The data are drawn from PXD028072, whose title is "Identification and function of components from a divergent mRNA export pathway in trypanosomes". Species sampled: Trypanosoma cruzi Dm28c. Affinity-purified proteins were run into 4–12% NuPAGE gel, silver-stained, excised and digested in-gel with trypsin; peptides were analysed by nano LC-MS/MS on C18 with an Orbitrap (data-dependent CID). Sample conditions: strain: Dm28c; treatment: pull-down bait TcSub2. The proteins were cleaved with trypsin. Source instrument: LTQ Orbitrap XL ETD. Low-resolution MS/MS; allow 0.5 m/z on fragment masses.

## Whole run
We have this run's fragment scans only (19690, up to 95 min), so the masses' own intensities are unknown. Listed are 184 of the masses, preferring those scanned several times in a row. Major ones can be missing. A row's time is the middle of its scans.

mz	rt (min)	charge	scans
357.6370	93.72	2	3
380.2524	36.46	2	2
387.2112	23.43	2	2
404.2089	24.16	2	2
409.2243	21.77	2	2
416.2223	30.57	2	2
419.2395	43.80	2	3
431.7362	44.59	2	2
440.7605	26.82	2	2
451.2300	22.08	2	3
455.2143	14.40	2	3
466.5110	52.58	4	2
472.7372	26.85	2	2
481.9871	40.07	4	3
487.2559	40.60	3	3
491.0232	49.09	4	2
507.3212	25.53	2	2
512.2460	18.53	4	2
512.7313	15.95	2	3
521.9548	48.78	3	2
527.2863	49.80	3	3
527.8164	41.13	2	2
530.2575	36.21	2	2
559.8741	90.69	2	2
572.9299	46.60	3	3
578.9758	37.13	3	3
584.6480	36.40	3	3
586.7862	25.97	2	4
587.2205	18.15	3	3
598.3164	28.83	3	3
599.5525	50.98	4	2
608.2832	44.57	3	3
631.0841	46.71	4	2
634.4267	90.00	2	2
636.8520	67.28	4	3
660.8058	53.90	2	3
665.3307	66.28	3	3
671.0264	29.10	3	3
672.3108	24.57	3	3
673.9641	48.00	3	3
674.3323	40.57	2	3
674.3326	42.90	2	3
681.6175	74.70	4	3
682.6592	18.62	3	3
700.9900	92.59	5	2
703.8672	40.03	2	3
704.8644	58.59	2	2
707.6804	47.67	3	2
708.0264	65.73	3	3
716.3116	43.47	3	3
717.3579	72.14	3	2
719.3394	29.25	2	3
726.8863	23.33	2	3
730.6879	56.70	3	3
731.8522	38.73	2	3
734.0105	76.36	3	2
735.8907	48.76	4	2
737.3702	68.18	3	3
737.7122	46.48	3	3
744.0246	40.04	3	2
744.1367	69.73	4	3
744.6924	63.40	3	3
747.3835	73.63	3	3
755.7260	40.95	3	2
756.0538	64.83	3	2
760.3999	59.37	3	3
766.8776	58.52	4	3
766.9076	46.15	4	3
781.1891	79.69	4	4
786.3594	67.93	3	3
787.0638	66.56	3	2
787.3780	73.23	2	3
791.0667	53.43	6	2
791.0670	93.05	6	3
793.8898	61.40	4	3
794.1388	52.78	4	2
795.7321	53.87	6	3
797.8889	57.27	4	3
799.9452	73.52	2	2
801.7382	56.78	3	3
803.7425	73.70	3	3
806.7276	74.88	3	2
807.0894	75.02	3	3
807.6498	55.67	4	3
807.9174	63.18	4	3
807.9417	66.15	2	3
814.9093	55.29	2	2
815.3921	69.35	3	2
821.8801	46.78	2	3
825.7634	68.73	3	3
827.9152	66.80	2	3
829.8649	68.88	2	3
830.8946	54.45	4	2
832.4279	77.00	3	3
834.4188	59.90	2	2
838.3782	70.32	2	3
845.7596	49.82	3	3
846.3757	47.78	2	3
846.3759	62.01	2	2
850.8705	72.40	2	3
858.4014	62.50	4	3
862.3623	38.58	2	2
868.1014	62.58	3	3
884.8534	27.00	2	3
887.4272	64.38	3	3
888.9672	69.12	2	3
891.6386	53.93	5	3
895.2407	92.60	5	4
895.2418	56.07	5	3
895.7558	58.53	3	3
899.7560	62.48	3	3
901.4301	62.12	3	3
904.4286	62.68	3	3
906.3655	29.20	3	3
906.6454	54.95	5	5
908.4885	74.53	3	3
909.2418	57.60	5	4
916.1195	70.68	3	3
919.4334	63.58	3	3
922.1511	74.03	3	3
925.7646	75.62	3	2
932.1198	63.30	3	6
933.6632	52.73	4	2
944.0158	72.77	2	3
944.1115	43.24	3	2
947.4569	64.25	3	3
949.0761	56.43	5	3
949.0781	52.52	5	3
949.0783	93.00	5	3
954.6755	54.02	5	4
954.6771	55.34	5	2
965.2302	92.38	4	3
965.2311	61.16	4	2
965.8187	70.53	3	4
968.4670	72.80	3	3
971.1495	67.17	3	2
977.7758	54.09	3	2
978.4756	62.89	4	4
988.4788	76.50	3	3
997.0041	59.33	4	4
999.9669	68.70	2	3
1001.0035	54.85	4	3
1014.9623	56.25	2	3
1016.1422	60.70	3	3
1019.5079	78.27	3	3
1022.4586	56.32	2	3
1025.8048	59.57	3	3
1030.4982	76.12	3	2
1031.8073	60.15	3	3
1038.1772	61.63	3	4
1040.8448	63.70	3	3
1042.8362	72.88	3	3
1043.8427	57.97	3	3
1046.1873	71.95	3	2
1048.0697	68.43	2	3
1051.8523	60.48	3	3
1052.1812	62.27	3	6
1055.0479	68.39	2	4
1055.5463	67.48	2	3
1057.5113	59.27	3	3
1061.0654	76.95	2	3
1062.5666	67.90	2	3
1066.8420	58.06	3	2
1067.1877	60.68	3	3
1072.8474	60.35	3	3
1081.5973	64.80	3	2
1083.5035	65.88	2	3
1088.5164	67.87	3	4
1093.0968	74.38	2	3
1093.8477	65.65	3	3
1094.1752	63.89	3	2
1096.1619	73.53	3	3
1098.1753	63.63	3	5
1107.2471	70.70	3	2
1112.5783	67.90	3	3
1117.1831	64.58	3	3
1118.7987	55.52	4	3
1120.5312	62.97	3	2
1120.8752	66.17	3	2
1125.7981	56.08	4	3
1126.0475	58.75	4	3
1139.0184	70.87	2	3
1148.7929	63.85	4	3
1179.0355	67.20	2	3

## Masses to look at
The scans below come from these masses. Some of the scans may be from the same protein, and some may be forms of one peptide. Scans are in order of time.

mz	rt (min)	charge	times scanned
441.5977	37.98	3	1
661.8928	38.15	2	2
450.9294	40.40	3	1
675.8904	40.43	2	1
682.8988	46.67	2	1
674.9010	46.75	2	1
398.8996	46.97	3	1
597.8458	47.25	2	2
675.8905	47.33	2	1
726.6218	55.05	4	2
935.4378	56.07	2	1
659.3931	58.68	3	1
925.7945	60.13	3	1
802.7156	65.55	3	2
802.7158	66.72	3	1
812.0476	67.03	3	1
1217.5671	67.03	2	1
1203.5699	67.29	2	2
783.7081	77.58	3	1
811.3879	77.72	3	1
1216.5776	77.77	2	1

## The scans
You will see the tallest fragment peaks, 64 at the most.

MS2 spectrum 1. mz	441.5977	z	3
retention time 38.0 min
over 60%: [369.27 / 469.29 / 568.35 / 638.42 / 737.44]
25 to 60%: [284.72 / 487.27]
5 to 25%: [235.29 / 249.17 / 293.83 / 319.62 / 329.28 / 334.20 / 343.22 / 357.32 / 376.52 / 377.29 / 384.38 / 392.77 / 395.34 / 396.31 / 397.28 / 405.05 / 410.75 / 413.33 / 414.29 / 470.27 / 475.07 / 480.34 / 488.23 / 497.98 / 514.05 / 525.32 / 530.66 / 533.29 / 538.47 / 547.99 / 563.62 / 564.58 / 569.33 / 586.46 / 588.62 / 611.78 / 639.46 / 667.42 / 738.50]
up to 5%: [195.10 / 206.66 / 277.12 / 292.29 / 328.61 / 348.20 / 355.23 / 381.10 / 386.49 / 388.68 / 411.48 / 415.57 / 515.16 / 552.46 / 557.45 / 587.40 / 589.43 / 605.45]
Putative peptide: KEVPAIVVGTPGR (firm, 99%)
Matched peaks: 469.29 y5-H2O | 737.44 b7 | 638.42 b6 | 369.27 b7^2+ | 487.27 y5 | 284.72 y6-H2O^2+ | 334.20 y7-H2O^2+ | 639.46 b6 iso1 | 738.50 b7 iso1 | 525.32 b5 | 586.46 y6 | 413.33 y4-NH3 | 533.29 y11^2+ | 357.32 b3 | 488.23 y5 iso1 | 343.22 y7^2+ | 293.83 y6^2+ | 587.40 y6 iso1

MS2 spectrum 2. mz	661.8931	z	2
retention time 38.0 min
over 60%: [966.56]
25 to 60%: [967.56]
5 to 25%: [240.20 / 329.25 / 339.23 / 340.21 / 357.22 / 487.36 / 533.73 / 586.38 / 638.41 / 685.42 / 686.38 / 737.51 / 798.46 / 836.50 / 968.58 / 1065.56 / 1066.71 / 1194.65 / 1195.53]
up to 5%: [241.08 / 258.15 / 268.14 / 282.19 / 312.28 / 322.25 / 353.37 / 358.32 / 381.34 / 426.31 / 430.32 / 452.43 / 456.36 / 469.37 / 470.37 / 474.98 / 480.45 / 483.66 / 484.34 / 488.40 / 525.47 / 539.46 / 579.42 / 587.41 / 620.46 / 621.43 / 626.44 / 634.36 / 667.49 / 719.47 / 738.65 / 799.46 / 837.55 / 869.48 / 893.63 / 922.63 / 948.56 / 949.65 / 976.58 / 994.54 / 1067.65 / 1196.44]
Same neutral mass as scan 1, in a different charge state and at about the same time. Shared peaks include scan 1's b3, b6, b7, y5 and y6.
Putative peptide: KEVPAIVVGTPGR (firm, 99%)
Matched peaks: 966.56 y10 | 967.56 y10 iso1 | 685.42 y7 | 586.38 y6 | 357.22 b3 | 339.23 b3-H2O | 487.36 y5 | 1194.65 y12 | 1065.56 y11 | 1066.71 y11 iso1 | 686.38 y7 iso1 | 798.46 y8 | 836.50 b8 | 737.51 b7 | 1195.53 y12 iso1 | 240.20 b2-H2O | 638.41 b6 | 869.48 y9 | 587.41 y6 iso1 | 488.40 y5 iso1 | 738.65 b7 iso1 | 948.56 y10-H2O | 620.46 b6-H2O | 358.32 b3 iso1 | 837.55 b8 iso1 | 258.15 b2 | 799.46 y8 iso1 | 893.63 b9 | 430.32 y4 | 976.58 b10-H2O | 719.47 b7-H2O

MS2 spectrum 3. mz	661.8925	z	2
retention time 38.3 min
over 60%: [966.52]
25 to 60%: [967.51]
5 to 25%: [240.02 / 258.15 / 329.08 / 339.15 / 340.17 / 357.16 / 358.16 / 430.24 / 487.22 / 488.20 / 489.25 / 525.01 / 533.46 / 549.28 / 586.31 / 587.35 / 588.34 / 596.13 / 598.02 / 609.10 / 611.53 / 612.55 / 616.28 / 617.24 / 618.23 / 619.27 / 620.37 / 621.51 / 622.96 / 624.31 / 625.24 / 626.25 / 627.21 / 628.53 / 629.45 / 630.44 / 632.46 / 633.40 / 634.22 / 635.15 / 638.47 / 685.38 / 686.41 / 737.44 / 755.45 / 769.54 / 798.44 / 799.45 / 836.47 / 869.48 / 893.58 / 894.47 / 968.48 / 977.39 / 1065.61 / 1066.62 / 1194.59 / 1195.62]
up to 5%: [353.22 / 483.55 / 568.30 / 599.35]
Same neutral mass as scan 1, in a different charge state and at about the same time. Shared peaks include that scan's b3, b6, b7, y5, y6 and y11^2+.
Putative peptide: KEVPAIVVGTPGR (firm, 99%)
Matched peaks: 966.52 y10 | 967.51 y10 iso1 | 685.38 y7 | 893.58 b9 | 586.31 y6 | 487.22 y5 | 357.16 b3 | 339.15 b3-H2O | 1065.61 y11 | 1194.59 y12 | 533.46 y11^2+ | 737.44 b7 | 620.37 b6-H2O | 587.35 y6 iso1 | 686.41 y7 iso1 | 869.48 y9 | 836.47 b8 | 1195.62 y12 iso1 | 798.44 y8 | 358.16 b3 iso1 | 329.08 y3 | 638.47 b6 | 1066.62 y11 iso1 | 240.02 b2-H2O | 258.15 b2 | 488.20 y5 iso1 | 598.02 y12^2+ | 894.47 b9 iso1 | 430.24 y4 | 568.30 y6-H2O

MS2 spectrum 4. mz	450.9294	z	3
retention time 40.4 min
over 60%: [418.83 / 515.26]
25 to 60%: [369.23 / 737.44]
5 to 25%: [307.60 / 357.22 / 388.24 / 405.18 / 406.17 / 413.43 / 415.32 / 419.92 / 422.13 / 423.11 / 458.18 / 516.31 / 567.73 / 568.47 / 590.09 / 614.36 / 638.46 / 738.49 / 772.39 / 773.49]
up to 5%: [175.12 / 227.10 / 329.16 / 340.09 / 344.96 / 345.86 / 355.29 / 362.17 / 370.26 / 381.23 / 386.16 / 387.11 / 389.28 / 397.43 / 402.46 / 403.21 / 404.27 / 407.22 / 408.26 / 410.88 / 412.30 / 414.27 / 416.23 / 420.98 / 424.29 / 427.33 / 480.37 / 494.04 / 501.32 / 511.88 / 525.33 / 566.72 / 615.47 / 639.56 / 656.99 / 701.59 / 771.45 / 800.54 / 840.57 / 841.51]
Compared with scan 2, this peptide measures about 27.99 Da heavier. Recurring here: scan 2's b6 and b7. Moved by the same mass: that scan's y4 to 458.18, y5 to 515.26, y6 to 614.36.
Putative peptide: KEVPAIVVGT(+27.99)PGR (good, 90%)
Matched peaks: 515.26 y5 | 418.83 b8^2+ | 737.44 b7 | 369.23 b7^2+ | 614.36 y6 | 638.46 b6 | 307.60 y6^2+ | 357.22 b3 or y7^2+ | 516.31 y5 iso1 | 405.18 y8-NH3^2+ or y8-H2O^2+ | 738.49 b7 iso1 | 458.18 y4 | 615.47 y6 iso1 | 639.56 b6 iso1 | 511.88 b10^2+ | 525.33 b5 | 175.12 y1 | 329.16 y3

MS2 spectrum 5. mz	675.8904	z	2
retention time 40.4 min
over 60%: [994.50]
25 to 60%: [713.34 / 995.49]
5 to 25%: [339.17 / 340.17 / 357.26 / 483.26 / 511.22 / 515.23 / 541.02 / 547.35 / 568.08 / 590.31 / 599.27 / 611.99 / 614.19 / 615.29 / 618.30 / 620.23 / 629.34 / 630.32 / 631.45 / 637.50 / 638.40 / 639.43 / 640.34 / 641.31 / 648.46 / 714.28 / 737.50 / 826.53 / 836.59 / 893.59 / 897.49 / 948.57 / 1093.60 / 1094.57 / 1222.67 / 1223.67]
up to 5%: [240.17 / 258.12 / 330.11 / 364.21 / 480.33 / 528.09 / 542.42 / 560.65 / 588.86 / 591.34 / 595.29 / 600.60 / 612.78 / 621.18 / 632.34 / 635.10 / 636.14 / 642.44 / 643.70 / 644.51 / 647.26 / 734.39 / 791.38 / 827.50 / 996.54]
The same neutral mass as scan 4, in a different charge state and at about the same time. Recurring here: scan 4's b6, b7, y5 and y6.
Putative peptide: KEVPAIVVGT(+27.99)PGR (good, 90%)
Matched peaks: 994.50 y10 | 995.49 y10 iso1 | 713.34 y7 | 614.19 y6 | 515.23 y5 | 357.26 b3 | 339.17 b3-H2O | 826.53 y8 | 638.40 b6 | 1093.60 y11 | 547.35 y11^2+ | 615.29 y6 iso1 | 1222.67 y12 | 737.50 b7 | 714.28 y7 iso1 | 611.99 y12^2+ | 836.59 b8 | 897.49 y9 | 1223.67 y12 iso1 | 1094.57 y11 iso1 | 893.59 b9 | 620.23 b6-H2O | 258.12 b2 | 240.17 b2-H2O | 827.50 y8 iso1

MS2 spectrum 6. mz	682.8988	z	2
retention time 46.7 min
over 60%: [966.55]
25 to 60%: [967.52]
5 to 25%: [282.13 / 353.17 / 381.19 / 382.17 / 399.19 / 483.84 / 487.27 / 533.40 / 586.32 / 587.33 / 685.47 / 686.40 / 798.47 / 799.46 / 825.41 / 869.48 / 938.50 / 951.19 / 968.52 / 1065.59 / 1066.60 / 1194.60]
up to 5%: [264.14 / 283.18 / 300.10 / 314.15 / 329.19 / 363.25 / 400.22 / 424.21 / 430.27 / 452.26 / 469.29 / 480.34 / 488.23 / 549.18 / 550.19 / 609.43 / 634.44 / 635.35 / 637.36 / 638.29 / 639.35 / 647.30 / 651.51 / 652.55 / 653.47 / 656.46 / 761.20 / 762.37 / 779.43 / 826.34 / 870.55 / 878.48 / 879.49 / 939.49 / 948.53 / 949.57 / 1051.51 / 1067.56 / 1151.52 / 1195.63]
Against scan 2, the neutral mass is about 42.01 Da heavier. Shared peaks include scan 2's y5, y6, y7, y8, y9, y10, y11 and y12. Shifted by that mass: that scan's b2 to 300.10, b3 to 399.19, b7 to 779.43, b8 to 878.48.
Putative peptide: (+42.01)-KEVPAIVVGTPGR (good, 90%)
Matched peaks: 966.55 y10 | 967.52 y10 iso1 | 381.19 b3-H2O | 586.32 y6 | 487.27 y5 | 1065.59 y11 | 399.19 b3 | 1066.60 y11 iso1 | 685.47 y7 | 483.84 y10^2+ | 798.47 y8 | 1194.60 y12 | 282.13 b2-H2O | 869.48 y9 | 587.33 y6 iso1 | 686.40 y7 iso1 | 329.19 y3 | 1195.63 y12 iso1 | 488.23 y5 iso1 | 878.48 b8 | 948.53 y10-H2O | 469.29 y5-H2O | 430.27 y4 | 300.10 b2 | 870.55 y9 iso1 | 779.43 b7 | 400.22 b3 iso1 | 879.49 b8 iso1

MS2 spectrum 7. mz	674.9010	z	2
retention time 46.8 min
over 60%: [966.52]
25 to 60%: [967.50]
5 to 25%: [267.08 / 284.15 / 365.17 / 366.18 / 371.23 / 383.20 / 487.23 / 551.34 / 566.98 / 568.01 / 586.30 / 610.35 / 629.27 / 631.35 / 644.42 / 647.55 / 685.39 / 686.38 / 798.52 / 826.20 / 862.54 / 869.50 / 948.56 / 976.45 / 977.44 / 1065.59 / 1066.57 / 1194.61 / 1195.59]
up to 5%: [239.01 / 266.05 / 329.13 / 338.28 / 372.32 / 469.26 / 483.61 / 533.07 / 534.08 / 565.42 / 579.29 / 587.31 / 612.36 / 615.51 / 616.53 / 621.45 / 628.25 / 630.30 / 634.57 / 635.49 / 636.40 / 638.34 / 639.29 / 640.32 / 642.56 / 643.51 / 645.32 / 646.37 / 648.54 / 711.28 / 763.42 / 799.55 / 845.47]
Compared with scan 2, this peptide measures about 26.02 Da heavier. The peaks in common include scan 2's y5, y6, y7, y8, y9, y10, y11 and y12. Shifted by that mass: that scan's b2 to 284.15, b3 to 383.20, b7 to 763.42, b8 to 862.54.
Putative peptide: (+26.02)-KEVPAIVVGTPGR (good, 90%)
Matched peaks: 966.52 y10 | 967.50 y10 iso1 | 685.39 y7 | 1065.59 y11 | 586.30 y6 | 365.17 b3-H2O | 383.20 b3 | 487.23 y5 | 1066.57 y11 iso1 | 1194.61 y12 | 284.15 b2 | 798.52 y8 | 551.34 b5 | 686.38 y7 iso1 | 948.56 y10-H2O | 869.50 y9 | 267.08 b2-NH3 | 862.54 b8 | 1195.59 y12 iso1 | 763.42 b7 | 587.31 y6 iso1 | 646.37 b6-H2O | 266.05 b2-H2O | 799.55 y8 iso1 | 469.26 y5-H2O | 845.47 b8-NH3 | 329.13 y3

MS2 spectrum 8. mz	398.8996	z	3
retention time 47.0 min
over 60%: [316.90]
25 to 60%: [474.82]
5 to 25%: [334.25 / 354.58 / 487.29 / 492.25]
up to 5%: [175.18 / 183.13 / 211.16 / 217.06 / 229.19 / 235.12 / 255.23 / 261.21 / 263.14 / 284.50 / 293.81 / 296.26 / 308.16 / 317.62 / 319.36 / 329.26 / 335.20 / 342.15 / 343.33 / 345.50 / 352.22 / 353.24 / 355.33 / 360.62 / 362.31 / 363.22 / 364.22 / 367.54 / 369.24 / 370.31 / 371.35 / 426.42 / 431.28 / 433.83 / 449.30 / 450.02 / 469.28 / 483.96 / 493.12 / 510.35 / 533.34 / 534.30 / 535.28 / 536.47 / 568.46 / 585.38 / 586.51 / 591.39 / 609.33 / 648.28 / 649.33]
Compared with scan 3, the neutral mass is about 128.09 Da lighter. Shared peaks include scan 3's y3, y5 and y11^2+. Moved by the same mass: that scan's b7 to 609.33 (b6 here).
Putative peptide: EVPAIVVGTPGR (firm, 99%)
Matched peaks: 474.82 y10-H2O^2+ | 334.25 y7-H2O^2+ | 492.25 b5-H2O | 487.29 y5 | 533.34 y11^2+ | 493.12 b5-H2O iso1 | 211.16 b2-H2O | 308.16 b3-H2O | 329.26 y3 | 591.39 b6-H2O | 609.33 b6

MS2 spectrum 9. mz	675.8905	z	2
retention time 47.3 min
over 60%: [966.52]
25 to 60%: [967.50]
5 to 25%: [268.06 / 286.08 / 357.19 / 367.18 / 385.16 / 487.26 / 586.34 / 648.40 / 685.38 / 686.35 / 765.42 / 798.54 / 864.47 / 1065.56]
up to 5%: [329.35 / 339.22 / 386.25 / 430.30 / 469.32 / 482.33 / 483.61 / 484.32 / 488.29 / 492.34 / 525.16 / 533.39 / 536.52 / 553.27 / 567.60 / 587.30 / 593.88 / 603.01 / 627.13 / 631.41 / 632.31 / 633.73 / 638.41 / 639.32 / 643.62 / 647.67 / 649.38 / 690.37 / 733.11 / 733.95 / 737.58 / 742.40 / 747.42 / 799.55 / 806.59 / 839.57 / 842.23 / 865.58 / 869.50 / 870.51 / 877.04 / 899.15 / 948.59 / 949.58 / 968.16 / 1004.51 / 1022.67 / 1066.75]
Compared with scan 2, this peptide measures about 27.99 Da heavier. Recurring here: scan 2's y4, y5, y6, y7, y8, y9, y10 and y11. Moved by the same mass: that scan's b2 to 286.08, b3 to 385.16, b7 to 765.42, b8 to 864.47.
Putative peptide: (+27.99)-KEVPAIVVGTPGR (fair, 80%); alternatively K(+27.99)EVPAIVVGTPGR (speculative, 5%)
Same sequence; the site is what is uncertain.
Matched peaks (top candidate): 966.52 y10 | 967.50 y10 iso1 | 385.16 b3 | 685.38 y7 | 586.34 y6 | 487.26 y5 | 357.19 a3 | 268.06 b2-H2O | 1065.56 y11 | 798.54 y8 | 367.18 b3-H2O | 765.42 b7 | 686.35 y7 iso1 | 286.08 b2 | 648.40 b6-H2O | 864.47 b8 | 1066.75 y11 iso1 | 948.59 y10-H2O | 799.55 y8 iso1 | 386.25 b3 iso1 | 587.30 y6 iso1 | 869.50 y9 | 430.30 y4 | 488.29 y5 iso1 | 747.42 b7-H2O | 865.58 b8 iso1 | 1004.51 b10-H2O | 469.32 y5-H2O | 553.27 b5 | 1022.67 b10 | 870.51 y9 iso1

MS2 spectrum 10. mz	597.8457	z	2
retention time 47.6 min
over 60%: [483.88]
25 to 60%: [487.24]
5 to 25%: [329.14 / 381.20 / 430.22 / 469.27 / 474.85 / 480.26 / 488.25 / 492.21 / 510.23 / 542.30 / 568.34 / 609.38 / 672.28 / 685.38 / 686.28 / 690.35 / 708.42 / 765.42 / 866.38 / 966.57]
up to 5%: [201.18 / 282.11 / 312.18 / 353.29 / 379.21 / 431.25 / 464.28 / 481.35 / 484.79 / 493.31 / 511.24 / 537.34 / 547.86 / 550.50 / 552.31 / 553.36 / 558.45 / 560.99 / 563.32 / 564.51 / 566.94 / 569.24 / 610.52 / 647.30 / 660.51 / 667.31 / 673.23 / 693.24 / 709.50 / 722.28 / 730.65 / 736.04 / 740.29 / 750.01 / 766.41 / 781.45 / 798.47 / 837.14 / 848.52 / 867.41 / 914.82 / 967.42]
Same neutral mass as scan 8, at another charge. Recurring here: scan 8's b6, y3 and y5.
Putative peptide: EVPAIVVGTPGR (firm, 99%)
Matched peaks: 483.88 y10^2+ | 487.24 y5 | 474.85 y10-H2O^2+ | 685.38 y7 | 492.21 b5-H2O | 708.42 b7 | 430.22 y4 | 329.14 y3 | 765.42 b8 | 966.57 y10 | 510.23 b5 | 469.27 y5-H2O | 568.34 y6-H2O | 488.25 y5 iso1 | 866.38 b9 | 690.35 b7-H2O | 686.28 y7 iso1 | 609.38 b6 | 379.21 b4-H2O | 709.50 b7 iso1 | 967.42 y10 iso1 | 667.31 y7-H2O | 493.31 b5-H2O iso1 | 798.47 y8 | 867.41 b9 iso1 | 848.52 b9-H2O | 312.18 y3-NH3 | 766.41 b8 iso1 | 511.24 b5 iso1 | 201.18 a2 | 431.25 y4 iso1 | 781.45 y8-NH3

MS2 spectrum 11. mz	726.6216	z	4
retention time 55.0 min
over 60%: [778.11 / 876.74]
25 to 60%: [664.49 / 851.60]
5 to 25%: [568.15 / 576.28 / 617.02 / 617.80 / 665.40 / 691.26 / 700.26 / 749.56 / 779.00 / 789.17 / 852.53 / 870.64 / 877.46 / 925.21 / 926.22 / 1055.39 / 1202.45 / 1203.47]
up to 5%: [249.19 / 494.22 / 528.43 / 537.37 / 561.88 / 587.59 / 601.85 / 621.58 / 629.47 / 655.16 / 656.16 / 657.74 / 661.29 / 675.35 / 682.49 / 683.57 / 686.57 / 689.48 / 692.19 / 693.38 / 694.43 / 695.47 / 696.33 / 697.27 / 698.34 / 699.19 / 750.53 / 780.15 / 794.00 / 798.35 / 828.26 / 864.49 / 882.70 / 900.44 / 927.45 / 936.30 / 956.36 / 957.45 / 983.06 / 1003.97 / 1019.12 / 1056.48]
Putative peptide: YLPYC(+57.02)TTGVFFGGIPEDENVKQLKK (good, 90%)
Matched peaks: 876.74 y23^3+ | 778.11 y14^2+ | 664.49 y11^2+ | 851.60 y15^2+ | 925.21 y16^2+ | 749.56 y13^2+ | 617.02 y16^3+ | 1055.39 b9 | 1202.45 b10 | 1056.48 b9 iso1 | 956.36 b8 | 537.37 b4 | 957.45 b8 iso1 | 798.35 b6

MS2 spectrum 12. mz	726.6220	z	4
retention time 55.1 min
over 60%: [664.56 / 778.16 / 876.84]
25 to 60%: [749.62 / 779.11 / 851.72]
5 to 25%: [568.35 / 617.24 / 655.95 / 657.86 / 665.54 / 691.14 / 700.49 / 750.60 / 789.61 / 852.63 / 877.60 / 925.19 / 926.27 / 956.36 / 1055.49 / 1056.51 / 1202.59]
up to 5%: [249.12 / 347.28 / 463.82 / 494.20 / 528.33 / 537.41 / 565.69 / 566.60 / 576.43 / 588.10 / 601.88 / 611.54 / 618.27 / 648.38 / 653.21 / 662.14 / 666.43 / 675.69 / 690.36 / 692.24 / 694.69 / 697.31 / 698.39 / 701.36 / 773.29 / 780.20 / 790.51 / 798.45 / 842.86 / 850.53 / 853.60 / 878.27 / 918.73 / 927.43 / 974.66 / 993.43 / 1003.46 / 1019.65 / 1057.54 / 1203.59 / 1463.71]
The same precursor as scan 11 and at about the same time. Shared peaks include that scan's b10, y11^2+, y13^2+, y14^2+, y15^2+, y16^2+, y16^3+ and y23^3+.
Putative peptide: YLPYC(+57.02)TTGVFFGGIPEDENVKQLKK (firm, 99%)
Matched peaks: 876.84 y23^3+ | 778.16 y14^2+ | 664.56 y11^2+ | 851.72 y15^2+ | 749.62 y13^2+ | 925.19 y16^2+ | 1055.49 b9 | 617.24 y16^3+ | 568.35 y15^3+ | 1056.51 b9 iso1 | 1202.59 b10 | 956.36 b8 | 537.41 b4 | 1203.59 b10 iso1 | 249.12 a2 | 798.45 b6 | 1463.71 b13 | 974.66 y17^2+ | 697.31 b5

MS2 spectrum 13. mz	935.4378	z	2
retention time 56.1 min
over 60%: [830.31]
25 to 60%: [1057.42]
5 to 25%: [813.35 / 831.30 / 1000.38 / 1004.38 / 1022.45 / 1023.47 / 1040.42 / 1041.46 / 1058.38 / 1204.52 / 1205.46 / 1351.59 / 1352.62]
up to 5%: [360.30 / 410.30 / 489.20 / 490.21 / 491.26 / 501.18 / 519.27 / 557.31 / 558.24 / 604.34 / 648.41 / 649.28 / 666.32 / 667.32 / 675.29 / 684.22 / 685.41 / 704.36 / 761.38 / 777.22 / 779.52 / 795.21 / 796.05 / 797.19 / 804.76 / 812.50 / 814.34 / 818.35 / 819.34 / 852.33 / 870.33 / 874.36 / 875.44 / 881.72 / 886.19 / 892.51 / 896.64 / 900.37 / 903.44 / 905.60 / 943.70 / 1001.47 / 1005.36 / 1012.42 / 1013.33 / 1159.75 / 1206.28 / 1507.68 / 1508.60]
Putative peptide: C(+57.02)TTGVFFGGIPEDENVK (firm, 99%)
Matched peaks: 830.31 y7 | 1057.42 y10 | 1351.59 y12 | 831.30 y7 iso1 | 1040.42 b10 | 1204.52 y11 | 1352.62 y12 iso1 | 1022.45 b10-H2O | 1058.38 y10 iso1 | 1205.46 y11 iso1 | 1000.38 y9 | 1041.46 b10 iso1 | 1023.47 b10-H2O iso1 | 1001.47 y9 iso1 | 1012.42 a10 | 604.34 y5 | 519.27 b5 | 795.21 b7-H2O | 1507.68 y14 | 489.20 y4 | 870.33 b8 | 666.32 b6 | 804.76 y15^2+ | 501.18 b5-H2O | 852.33 b8-H2O | 1508.60 y14 iso1

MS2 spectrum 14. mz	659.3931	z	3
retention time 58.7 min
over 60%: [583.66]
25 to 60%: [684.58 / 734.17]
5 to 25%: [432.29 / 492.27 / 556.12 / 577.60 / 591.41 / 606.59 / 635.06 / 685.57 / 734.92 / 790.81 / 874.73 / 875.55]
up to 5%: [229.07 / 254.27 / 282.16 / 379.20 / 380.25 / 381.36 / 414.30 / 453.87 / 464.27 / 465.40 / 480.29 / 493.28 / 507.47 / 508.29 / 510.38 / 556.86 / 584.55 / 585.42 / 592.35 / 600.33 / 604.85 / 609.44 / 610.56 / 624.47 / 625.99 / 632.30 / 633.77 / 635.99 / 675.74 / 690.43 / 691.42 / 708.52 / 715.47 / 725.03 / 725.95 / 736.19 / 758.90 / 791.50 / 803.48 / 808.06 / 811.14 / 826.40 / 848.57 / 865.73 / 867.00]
Relative to scan 10, the neutral mass is about 781.48 Da heavier. Recurring here: scan 10's b5 and b6. Moved by the same mass, divided by the ion's charge: that scan's y10^2+ to 874.73 (y17^2+ here).
Putative peptide: EVPAIVVGTPGRLSALIQR (firm, 99%)
Matched peaks: 583.66 y17^3+ | 734.17 y14^2+ | 684.58 y13^2+ | 874.73 y17^2+ | 635.06 y12^2+ | 577.60 y17-H2O^3+ | 606.59 y11^2+ | 790.81 y15^2+ | 556.12 y10^2+ | 591.41 b6-H2O | 492.27 b5-H2O | 826.40 y16^2+ | 625.99 y12-H2O^2+ | 609.44 b6 | 510.38 b5 | 690.43 b7-H2O | 592.35 b6-H2O iso1 | 493.28 b5-H2O iso1 | 691.42 b7-H2O iso1

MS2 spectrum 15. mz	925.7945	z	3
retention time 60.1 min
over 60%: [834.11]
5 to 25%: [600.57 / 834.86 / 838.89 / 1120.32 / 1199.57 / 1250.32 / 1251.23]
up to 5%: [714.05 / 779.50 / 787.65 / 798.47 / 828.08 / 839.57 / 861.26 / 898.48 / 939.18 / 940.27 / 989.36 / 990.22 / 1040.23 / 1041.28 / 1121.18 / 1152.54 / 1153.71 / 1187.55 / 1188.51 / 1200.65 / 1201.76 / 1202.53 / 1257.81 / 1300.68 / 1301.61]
Against scan 11, the neutral mass is about 128.10 Da lighter. Moved by the same mass, divided by the ion's charge: scan 11's y11^2+ to 600.57 (y10^2+ here), y16^2+ to 861.26 (y15^2+ here), y23^3+ to 834.11 (y22^3+ here).
Putative peptide: YLPYC(+57.02)TTGVFFGGIPEDENVKQLK (good, 90%)
Matched peaks: 834.11 y22^3+ | 1250.32 y22^2+ | 1120.32 y20^2+ | 600.57 y10^2+ | 1199.57 y10 | 1200.65 y10 iso1 | 939.18 y17^2+ | 1040.23 y19^2+ | 861.26 y15^2+

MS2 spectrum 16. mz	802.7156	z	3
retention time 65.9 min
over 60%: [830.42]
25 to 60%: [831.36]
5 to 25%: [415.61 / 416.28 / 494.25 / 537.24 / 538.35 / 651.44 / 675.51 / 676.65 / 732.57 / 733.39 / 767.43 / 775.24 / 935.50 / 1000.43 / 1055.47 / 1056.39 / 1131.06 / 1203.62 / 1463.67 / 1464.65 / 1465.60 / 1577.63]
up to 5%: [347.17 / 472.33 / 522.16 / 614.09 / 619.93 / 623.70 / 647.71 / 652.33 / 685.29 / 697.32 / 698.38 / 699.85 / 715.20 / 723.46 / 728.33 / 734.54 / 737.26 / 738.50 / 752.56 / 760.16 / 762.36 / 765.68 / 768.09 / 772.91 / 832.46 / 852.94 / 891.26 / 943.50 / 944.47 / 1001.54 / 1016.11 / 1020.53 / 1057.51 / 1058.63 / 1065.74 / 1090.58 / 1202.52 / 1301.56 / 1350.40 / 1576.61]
Against scan 15, this peptide measures about 369.24 Da lighter. Moved by the same mass, divided by the ion's charge: scan 15's y10 to 830.42 (y7 here), y10^2+ to 415.61 (y7^2+ here), y15^2+ to 676.65 (y12^2+ here), y20^2+ to 935.50 (y17^2+ here), y22^2+ to 1065.74 (y19^2+ here).
Putative peptide: YLPYC(+57.02)TTGVFFGGIPEDENVK (firm, 99%)
Matched peaks: 830.42 y7 | 831.36 y7 iso1 | 1464.65 b13 iso1 | 732.57 b13^2+ | 1463.67 b13 | 676.65 y12^2+ | 415.61 y7^2+ | 1056.39 y19-H2O^2+ | 1055.47 b9 | 537.24 b4 | 1000.43 y9 | 935.50 y17^2+ | 675.51 b11^2+ | 1202.52 b10 | 697.32 b5 | 1001.54 y9 iso1 | 1065.74 y19^2+ | 943.50 y8

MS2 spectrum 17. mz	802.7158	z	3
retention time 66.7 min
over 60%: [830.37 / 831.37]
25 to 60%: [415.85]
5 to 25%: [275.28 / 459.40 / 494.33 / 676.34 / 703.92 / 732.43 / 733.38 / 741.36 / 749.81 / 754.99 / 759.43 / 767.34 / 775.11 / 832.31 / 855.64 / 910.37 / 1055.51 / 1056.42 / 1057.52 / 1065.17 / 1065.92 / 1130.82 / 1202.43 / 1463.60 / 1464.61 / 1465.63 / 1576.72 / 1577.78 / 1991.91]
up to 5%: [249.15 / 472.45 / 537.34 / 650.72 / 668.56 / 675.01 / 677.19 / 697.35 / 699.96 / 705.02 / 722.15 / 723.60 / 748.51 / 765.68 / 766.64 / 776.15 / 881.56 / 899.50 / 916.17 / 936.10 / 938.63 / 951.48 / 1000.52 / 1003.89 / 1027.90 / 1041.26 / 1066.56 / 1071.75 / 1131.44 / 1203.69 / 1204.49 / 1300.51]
The same precursor as scan 16. The peaks in common include that scan's b10, b13, b13^2+, y7, y7^2+, y9, y12^2+ and y19^2+.
Putative peptide: YLPYC(+57.02)TTGVFFGGIPEDENVK (firm, 99%)
Matched peaks: 830.37 y7 | 831.37 y7 iso1 | 415.85 y7^2+ | 732.43 b13^2+ | 1055.51 b9 | 676.34 y12^2+ | 1463.60 b13 | 1065.92 y19^2+ | 855.64 y16^2+ | 1576.72 b14 | 1202.43 b10 | 703.92 b12^2+ | 1000.52 y9 | 537.34 b4 | 697.35 b5 | 899.50 b7 | 249.15 a2

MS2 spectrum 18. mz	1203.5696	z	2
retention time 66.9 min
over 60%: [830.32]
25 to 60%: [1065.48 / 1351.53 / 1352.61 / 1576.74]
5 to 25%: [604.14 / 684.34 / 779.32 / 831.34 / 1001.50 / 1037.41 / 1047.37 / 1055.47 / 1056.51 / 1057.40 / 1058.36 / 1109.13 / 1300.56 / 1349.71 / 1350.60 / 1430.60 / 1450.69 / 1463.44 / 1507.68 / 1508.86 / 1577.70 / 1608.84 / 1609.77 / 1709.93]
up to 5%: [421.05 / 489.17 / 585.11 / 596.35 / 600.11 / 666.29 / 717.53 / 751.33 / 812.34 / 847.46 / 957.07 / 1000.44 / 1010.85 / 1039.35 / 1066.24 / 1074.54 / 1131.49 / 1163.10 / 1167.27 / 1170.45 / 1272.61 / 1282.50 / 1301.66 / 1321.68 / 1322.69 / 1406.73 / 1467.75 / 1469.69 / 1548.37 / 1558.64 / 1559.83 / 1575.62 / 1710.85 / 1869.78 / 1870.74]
Same neutral mass as scan 16, in a different charge state. The peaks in common include scan 16's b9, b13, y7, y9 and y19^2+.
Putative peptide: YLPYC(+57.02)TTGVFFGGIPEDENVK (firm, 99%)
Matched peaks: 830.32 y7 | 1351.53 y12 | 1065.48 y19^2+ | 1576.74 b14 | 1352.61 y12 iso1 | 1057.40 y10 | 831.34 y7 iso1 | 1577.70 b14 iso1 | 1055.47 b9 | 1450.69 y13 | 1058.36 y10 iso1 | 1507.68 y14 | 1709.93 y16 | 1463.44 b13 | 1508.86 y14 iso1 | 1037.41 b9-H2O | 1349.71 b11 | 1608.84 y15 | 1609.77 y15 iso1 | 604.14 y5 | 812.34 y7-H2O | 1558.64 b14-H2O | 1000.44 y9 | 1406.73 b12 | 489.17 y4 | 1710.85 y16 iso1 | 1869.78 y17 | 1039.35 y10-H2O | 1870.74 y17 iso1 | 1559.83 b14-H2O iso1 | 1321.68 a11

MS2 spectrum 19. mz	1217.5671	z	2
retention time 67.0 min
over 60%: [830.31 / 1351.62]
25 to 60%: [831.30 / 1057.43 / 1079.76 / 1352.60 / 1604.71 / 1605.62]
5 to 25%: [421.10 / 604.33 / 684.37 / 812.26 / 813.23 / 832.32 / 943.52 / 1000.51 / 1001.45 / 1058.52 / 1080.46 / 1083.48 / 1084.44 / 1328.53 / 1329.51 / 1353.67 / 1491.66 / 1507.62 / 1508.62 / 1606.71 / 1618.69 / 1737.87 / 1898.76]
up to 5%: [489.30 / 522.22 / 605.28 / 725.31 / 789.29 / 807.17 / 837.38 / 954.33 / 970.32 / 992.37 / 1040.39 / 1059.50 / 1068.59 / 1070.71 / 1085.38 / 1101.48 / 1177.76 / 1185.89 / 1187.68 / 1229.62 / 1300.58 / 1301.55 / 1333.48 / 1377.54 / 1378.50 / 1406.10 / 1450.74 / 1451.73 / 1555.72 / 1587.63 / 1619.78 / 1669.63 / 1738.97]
Relative to scan 17, the neutral mass is about 27.99 Da heavier. Shared peaks include scan 17's y7 and y9. Moved by the same mass, divided by the ion's charge: scan 17's b9 to 1083.48, b13 to 1491.66, b14 to 1604.71, y19^2+ to 1079.76.
Putative peptide: YLPYC(+57.02)TT(+27.99)GVFFGGIPEDENVK (fair, 75%); alternatively YLPYC(+57.02)T(+27.99)TGVFFGGIPEDENVK (speculative, 10%)
Same sequence; the site is what is uncertain.
Matched peaks (top candidate): 830.31 y7 | 1351.62 y12 | 1079.76 y19^2+ | 1352.60 y12 iso1 | 831.30 y7 iso1 | 1057.43 y10 | 1605.62 b14 iso1 | 1604.71 b14 | 1058.52 y10 iso1 | 1507.62 y14 | 1000.51 y9 | 943.52 y8 | 1083.48 b9 | 1508.62 y14 iso1 | 1491.66 b13 | 1737.87 y16 | 1618.69 y15-H2O | 1001.45 y9 iso1 | 604.33 y5 | 1738.97 y16 iso1 | 489.30 y4 | 1377.54 b11 | 1040.39 y10-NH3 | 1450.74 y13

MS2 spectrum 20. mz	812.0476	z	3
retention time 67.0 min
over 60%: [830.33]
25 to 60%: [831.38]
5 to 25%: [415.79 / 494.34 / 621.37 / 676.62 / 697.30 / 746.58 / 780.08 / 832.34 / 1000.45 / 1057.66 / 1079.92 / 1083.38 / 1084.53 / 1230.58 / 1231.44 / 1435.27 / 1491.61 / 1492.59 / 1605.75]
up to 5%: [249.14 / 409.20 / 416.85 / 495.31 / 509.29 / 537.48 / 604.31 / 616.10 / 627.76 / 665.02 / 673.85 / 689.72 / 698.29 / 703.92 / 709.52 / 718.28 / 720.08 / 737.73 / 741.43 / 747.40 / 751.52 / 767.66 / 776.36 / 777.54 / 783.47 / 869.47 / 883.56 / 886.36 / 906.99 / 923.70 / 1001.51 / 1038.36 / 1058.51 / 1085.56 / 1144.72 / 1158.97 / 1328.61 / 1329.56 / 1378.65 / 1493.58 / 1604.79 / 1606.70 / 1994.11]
Relative to scan 17, the neutral mass is about 28.00 Da heavier. Recurring here: that scan's b5, y7, y7^2+ and y9. Moved by the same mass, divided by the ion's charge: that scan's b9 to 1083.38, b10 to 1230.58, b13 to 1491.61, b13^2+ to 746.58, b14 to 1604.79.
Putative peptide: YLPYC(+57.02)TT(+27.99)GVFFGGIPEDENVK (tentative, 55%); alternatively YLPYC(+57.02)T(+27.99)TGVFFGGIPEDENVK (speculative, 35%)
Same sequence; the site is what is uncertain.
Matched peaks (top candidate): 830.33 y7 | 831.38 y7 iso1 | 415.79 y7^2+ | 1083.38 b9 | 746.58 b13^2+ | 1491.61 b13 | 1084.53 b9 iso1 | 1000.45 y9 | 1079.92 y19^2+ | 1230.58 b10 | 1231.44 b10 iso1 | 697.30 b5 | 1604.79 b14 | 906.99 b16-H2O^2+ | 1144.72 b20^2+ | 249.14 a2 | 604.31 y5 | 869.47 y16^2+ | 698.29 b5 iso1 | 1001.51 y9 iso1 | 509.29 a4

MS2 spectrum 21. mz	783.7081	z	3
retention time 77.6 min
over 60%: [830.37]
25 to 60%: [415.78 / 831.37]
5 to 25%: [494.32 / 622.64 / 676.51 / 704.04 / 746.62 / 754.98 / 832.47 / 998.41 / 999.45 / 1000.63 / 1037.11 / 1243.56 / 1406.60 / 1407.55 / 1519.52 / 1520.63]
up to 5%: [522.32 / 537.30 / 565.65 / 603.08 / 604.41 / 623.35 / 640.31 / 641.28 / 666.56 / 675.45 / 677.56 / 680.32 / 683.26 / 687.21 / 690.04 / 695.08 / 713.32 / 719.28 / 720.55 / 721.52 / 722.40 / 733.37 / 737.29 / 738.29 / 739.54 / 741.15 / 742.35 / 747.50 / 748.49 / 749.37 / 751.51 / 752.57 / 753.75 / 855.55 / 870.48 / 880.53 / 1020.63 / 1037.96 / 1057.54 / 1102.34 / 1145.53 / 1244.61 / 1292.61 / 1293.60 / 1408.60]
Against scan 18, this peptide measures about 57.02 Da lighter. Recurring here: scan 18's y5, y7 and y10. Moved by the same mass, divided by the ion's charge: that scan's b9 to 998.41, b11 to 1292.61, b13 to 1406.60, b14 to 1519.52, y19^2+ to 1037.11.
Putative peptide: YLPYCTTGVFFGGIPEDENVK (firm, 99%)
Matched peaks: 830.37 y7 | 831.37 y7 iso1 | 415.78 y7^2+ | 998.41 b9 | 1406.60 b13 | 1037.11 y19^2+ | 704.04 b13^2+ | 676.51 y12^2+ | 999.45 b9 iso1 | 1519.52 b14 | 1520.63 b14 iso1 | 741.15 b6 | 537.30 b4 | 1292.61 b11 | 1057.54 y10 | 603.08 y11^2+ | 640.31 b5 | 675.45 b12^2+ | 733.37 y6 | 1145.53 b10 | 751.51 b14-H2O^2+ | 855.55 y16^2+ | 604.41 y5 | 1293.60 b11 iso1

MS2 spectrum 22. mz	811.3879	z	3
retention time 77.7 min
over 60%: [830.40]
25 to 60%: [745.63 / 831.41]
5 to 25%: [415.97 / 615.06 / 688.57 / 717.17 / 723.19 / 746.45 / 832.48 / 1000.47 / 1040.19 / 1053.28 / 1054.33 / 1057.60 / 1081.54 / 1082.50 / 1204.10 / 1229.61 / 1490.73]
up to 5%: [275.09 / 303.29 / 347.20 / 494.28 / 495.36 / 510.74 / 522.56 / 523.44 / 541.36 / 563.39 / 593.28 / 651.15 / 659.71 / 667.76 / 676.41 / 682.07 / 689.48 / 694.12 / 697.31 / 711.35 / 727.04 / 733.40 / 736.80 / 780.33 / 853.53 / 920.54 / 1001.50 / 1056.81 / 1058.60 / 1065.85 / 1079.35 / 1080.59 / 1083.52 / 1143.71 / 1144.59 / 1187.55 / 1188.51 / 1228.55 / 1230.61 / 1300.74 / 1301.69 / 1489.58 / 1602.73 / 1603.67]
Relative to scan 17, the neutral mass is about 26.02 Da heavier. The peaks in common include that scan's y7, y9 and y12^2+. Shifted by that mass: scan 17's b4 to 563.39, b5 to 723.19, b9 to 1081.54, b10 to 1228.55, b13 to 1489.58.
Putative peptide: (+26.02)-YLPYC(+57.02)TTGVFFGGIPEDENVK (good, 85%)
Matched peaks: 830.40 y7 | 831.41 y7 iso1 | 745.63 b13^2+ | 688.57 b11^2+ | 1081.54 b9 | 717.17 b12^2+ or y13-H2O^2+ | 1082.50 b9 iso1 | 1000.47 y9 | 723.19 b5 | 1057.60 y10 | 1228.55 b10 | 676.41 y12^2+ | 303.29 b2 | 1143.71 b20^2+ | 1489.58 b13 | 1058.60 y10 iso1 | 275.09 a2 | 1602.73 b14 | 563.39 b4 | 733.40 y6 | 1001.50 y9 iso1

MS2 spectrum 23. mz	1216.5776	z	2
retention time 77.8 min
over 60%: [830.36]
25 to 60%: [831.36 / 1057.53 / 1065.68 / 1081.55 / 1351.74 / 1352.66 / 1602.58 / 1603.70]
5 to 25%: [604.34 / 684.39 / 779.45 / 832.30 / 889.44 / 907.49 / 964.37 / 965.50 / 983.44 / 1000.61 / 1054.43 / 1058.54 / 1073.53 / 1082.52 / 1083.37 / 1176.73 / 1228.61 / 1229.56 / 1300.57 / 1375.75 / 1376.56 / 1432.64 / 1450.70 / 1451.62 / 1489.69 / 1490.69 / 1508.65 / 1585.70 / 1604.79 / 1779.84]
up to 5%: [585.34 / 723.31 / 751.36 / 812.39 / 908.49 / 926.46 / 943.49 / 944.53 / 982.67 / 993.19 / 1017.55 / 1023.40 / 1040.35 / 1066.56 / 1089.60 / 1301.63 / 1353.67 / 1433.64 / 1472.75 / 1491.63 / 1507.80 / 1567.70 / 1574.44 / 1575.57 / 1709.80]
Same neutral mass as scan 22, in a different charge state and at about the same time. The peaks in common include scan 22's b5, b9, b10, b13, y7, y9 and y10.
Putative peptide: (+26.02)-YLPYC(+57.02)TTGVFFGGIPEDENVK (good, 85%)
Matched peaks: 830.36 y7 | 1065.68 y19^2+ | 1351.74 y12 | 1057.53 y10 | 831.36 y7 iso1 | 1352.66 y12 iso1 | 1081.55 b9 | 1058.54 y10 iso1 | 964.37 b8-H2O | 907.49 b7-H2O | 1000.61 y9 | 1490.69 y14-NH3 | 1432.64 b12 | 1375.75 b11 | 1082.52 b9 iso1 | 1489.69 b13 | 604.34 y5 | 1228.61 b10 | 983.44 y9-NH3 | 1450.70 y13 | 1709.80 y16 | 812.39 y7-H2O | 1491.63 y14-NH3 iso1 | 1507.80 y14 | 943.49 y8 | 723.31 b5 | 908.49 b7-H2O iso1

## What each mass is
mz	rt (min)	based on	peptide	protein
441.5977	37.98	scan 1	KEVPAIVVGTPGR	RNA helicase (V5B1V6)
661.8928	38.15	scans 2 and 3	KEVPAIVVGTPGR	RNA helicase (V5B1V6)
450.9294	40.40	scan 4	KEVPAIVVGT(+27.99)PGR	RNA helicase (V5B1V6)
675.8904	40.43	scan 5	KEVPAIVVGT(+27.99)PGR	RNA helicase (V5B1V6)
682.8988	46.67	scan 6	(+42.01)-KEVPAIVVGTPGR	RNA helicase (V5B1V6)
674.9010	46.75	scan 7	(+26.02)-KEVPAIVVGTPGR	RNA helicase (V5B1V6)
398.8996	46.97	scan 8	EVPAIVVGTPGR	RNA helicase (V5B1V6)
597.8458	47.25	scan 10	EVPAIVVGTPGR	RNA helicase (V5B1V6)
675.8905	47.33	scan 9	(+27.99)-KEVPAIVVGTPGR (site uncertain)	RNA helicase (V5B1V6)
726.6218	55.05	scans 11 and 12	YLPYC(+57.02)TTGVFFGGIPEDENVKQLKK	RNA helicase (V5B1V6)
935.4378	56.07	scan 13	C(+57.02)TTGVFFGGIPEDENVK	RNA helicase (V5B1V6)
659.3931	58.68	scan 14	EVPAIVVGTPGRLSALIQR	RNA helicase (V5B1V6)
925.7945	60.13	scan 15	YLPYC(+57.02)TTGVFFGGIPEDENVKQLK	RNA helicase (V5B1V6)
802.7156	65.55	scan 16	YLPYC(+57.02)TTGVFFGGIPEDENVK	RNA helicase (V5B1V6)
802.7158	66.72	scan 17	YLPYC(+57.02)TTGVFFGGIPEDENVK	RNA helicase (V5B1V6)
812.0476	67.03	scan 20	YLPYC(+57.02)TT(+27.99)GVFFGGIPEDENVK (site uncertain)	RNA helicase (V5B1V6)
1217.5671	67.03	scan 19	YLPYC(+57.02)TT(+27.99)GVFFGGIPEDENVK (site uncertain)	RNA helicase (V5B1V6)
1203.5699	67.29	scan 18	YLPYC(+57.02)TTGVFFGGIPEDENVK	RNA helicase (V5B1V6)
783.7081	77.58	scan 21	YLPYCTTGVFFGGIPEDENVK	RNA helicase (V5B1V6)
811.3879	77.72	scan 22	(+26.02)-YLPYC(+57.02)TTGVFFGGIPEDENVK	RNA helicase (V5B1V6)
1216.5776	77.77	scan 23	(+26.02)-YLPYC(+57.02)TTGVFFGGIPEDENVK	RNA helicase (V5B1V6)

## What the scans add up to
- Scans 1, 2, 3, 4, 5, 6, 7, 8, 9, 10, 11, 12, 13, 14, 15, 16, 17, 18, 19, 20, 21, 22 and 23: 7 peptides of RNA helicase (TCDM_04204, V5B1V6). These scans cover residues 135-178 of its 436 residues.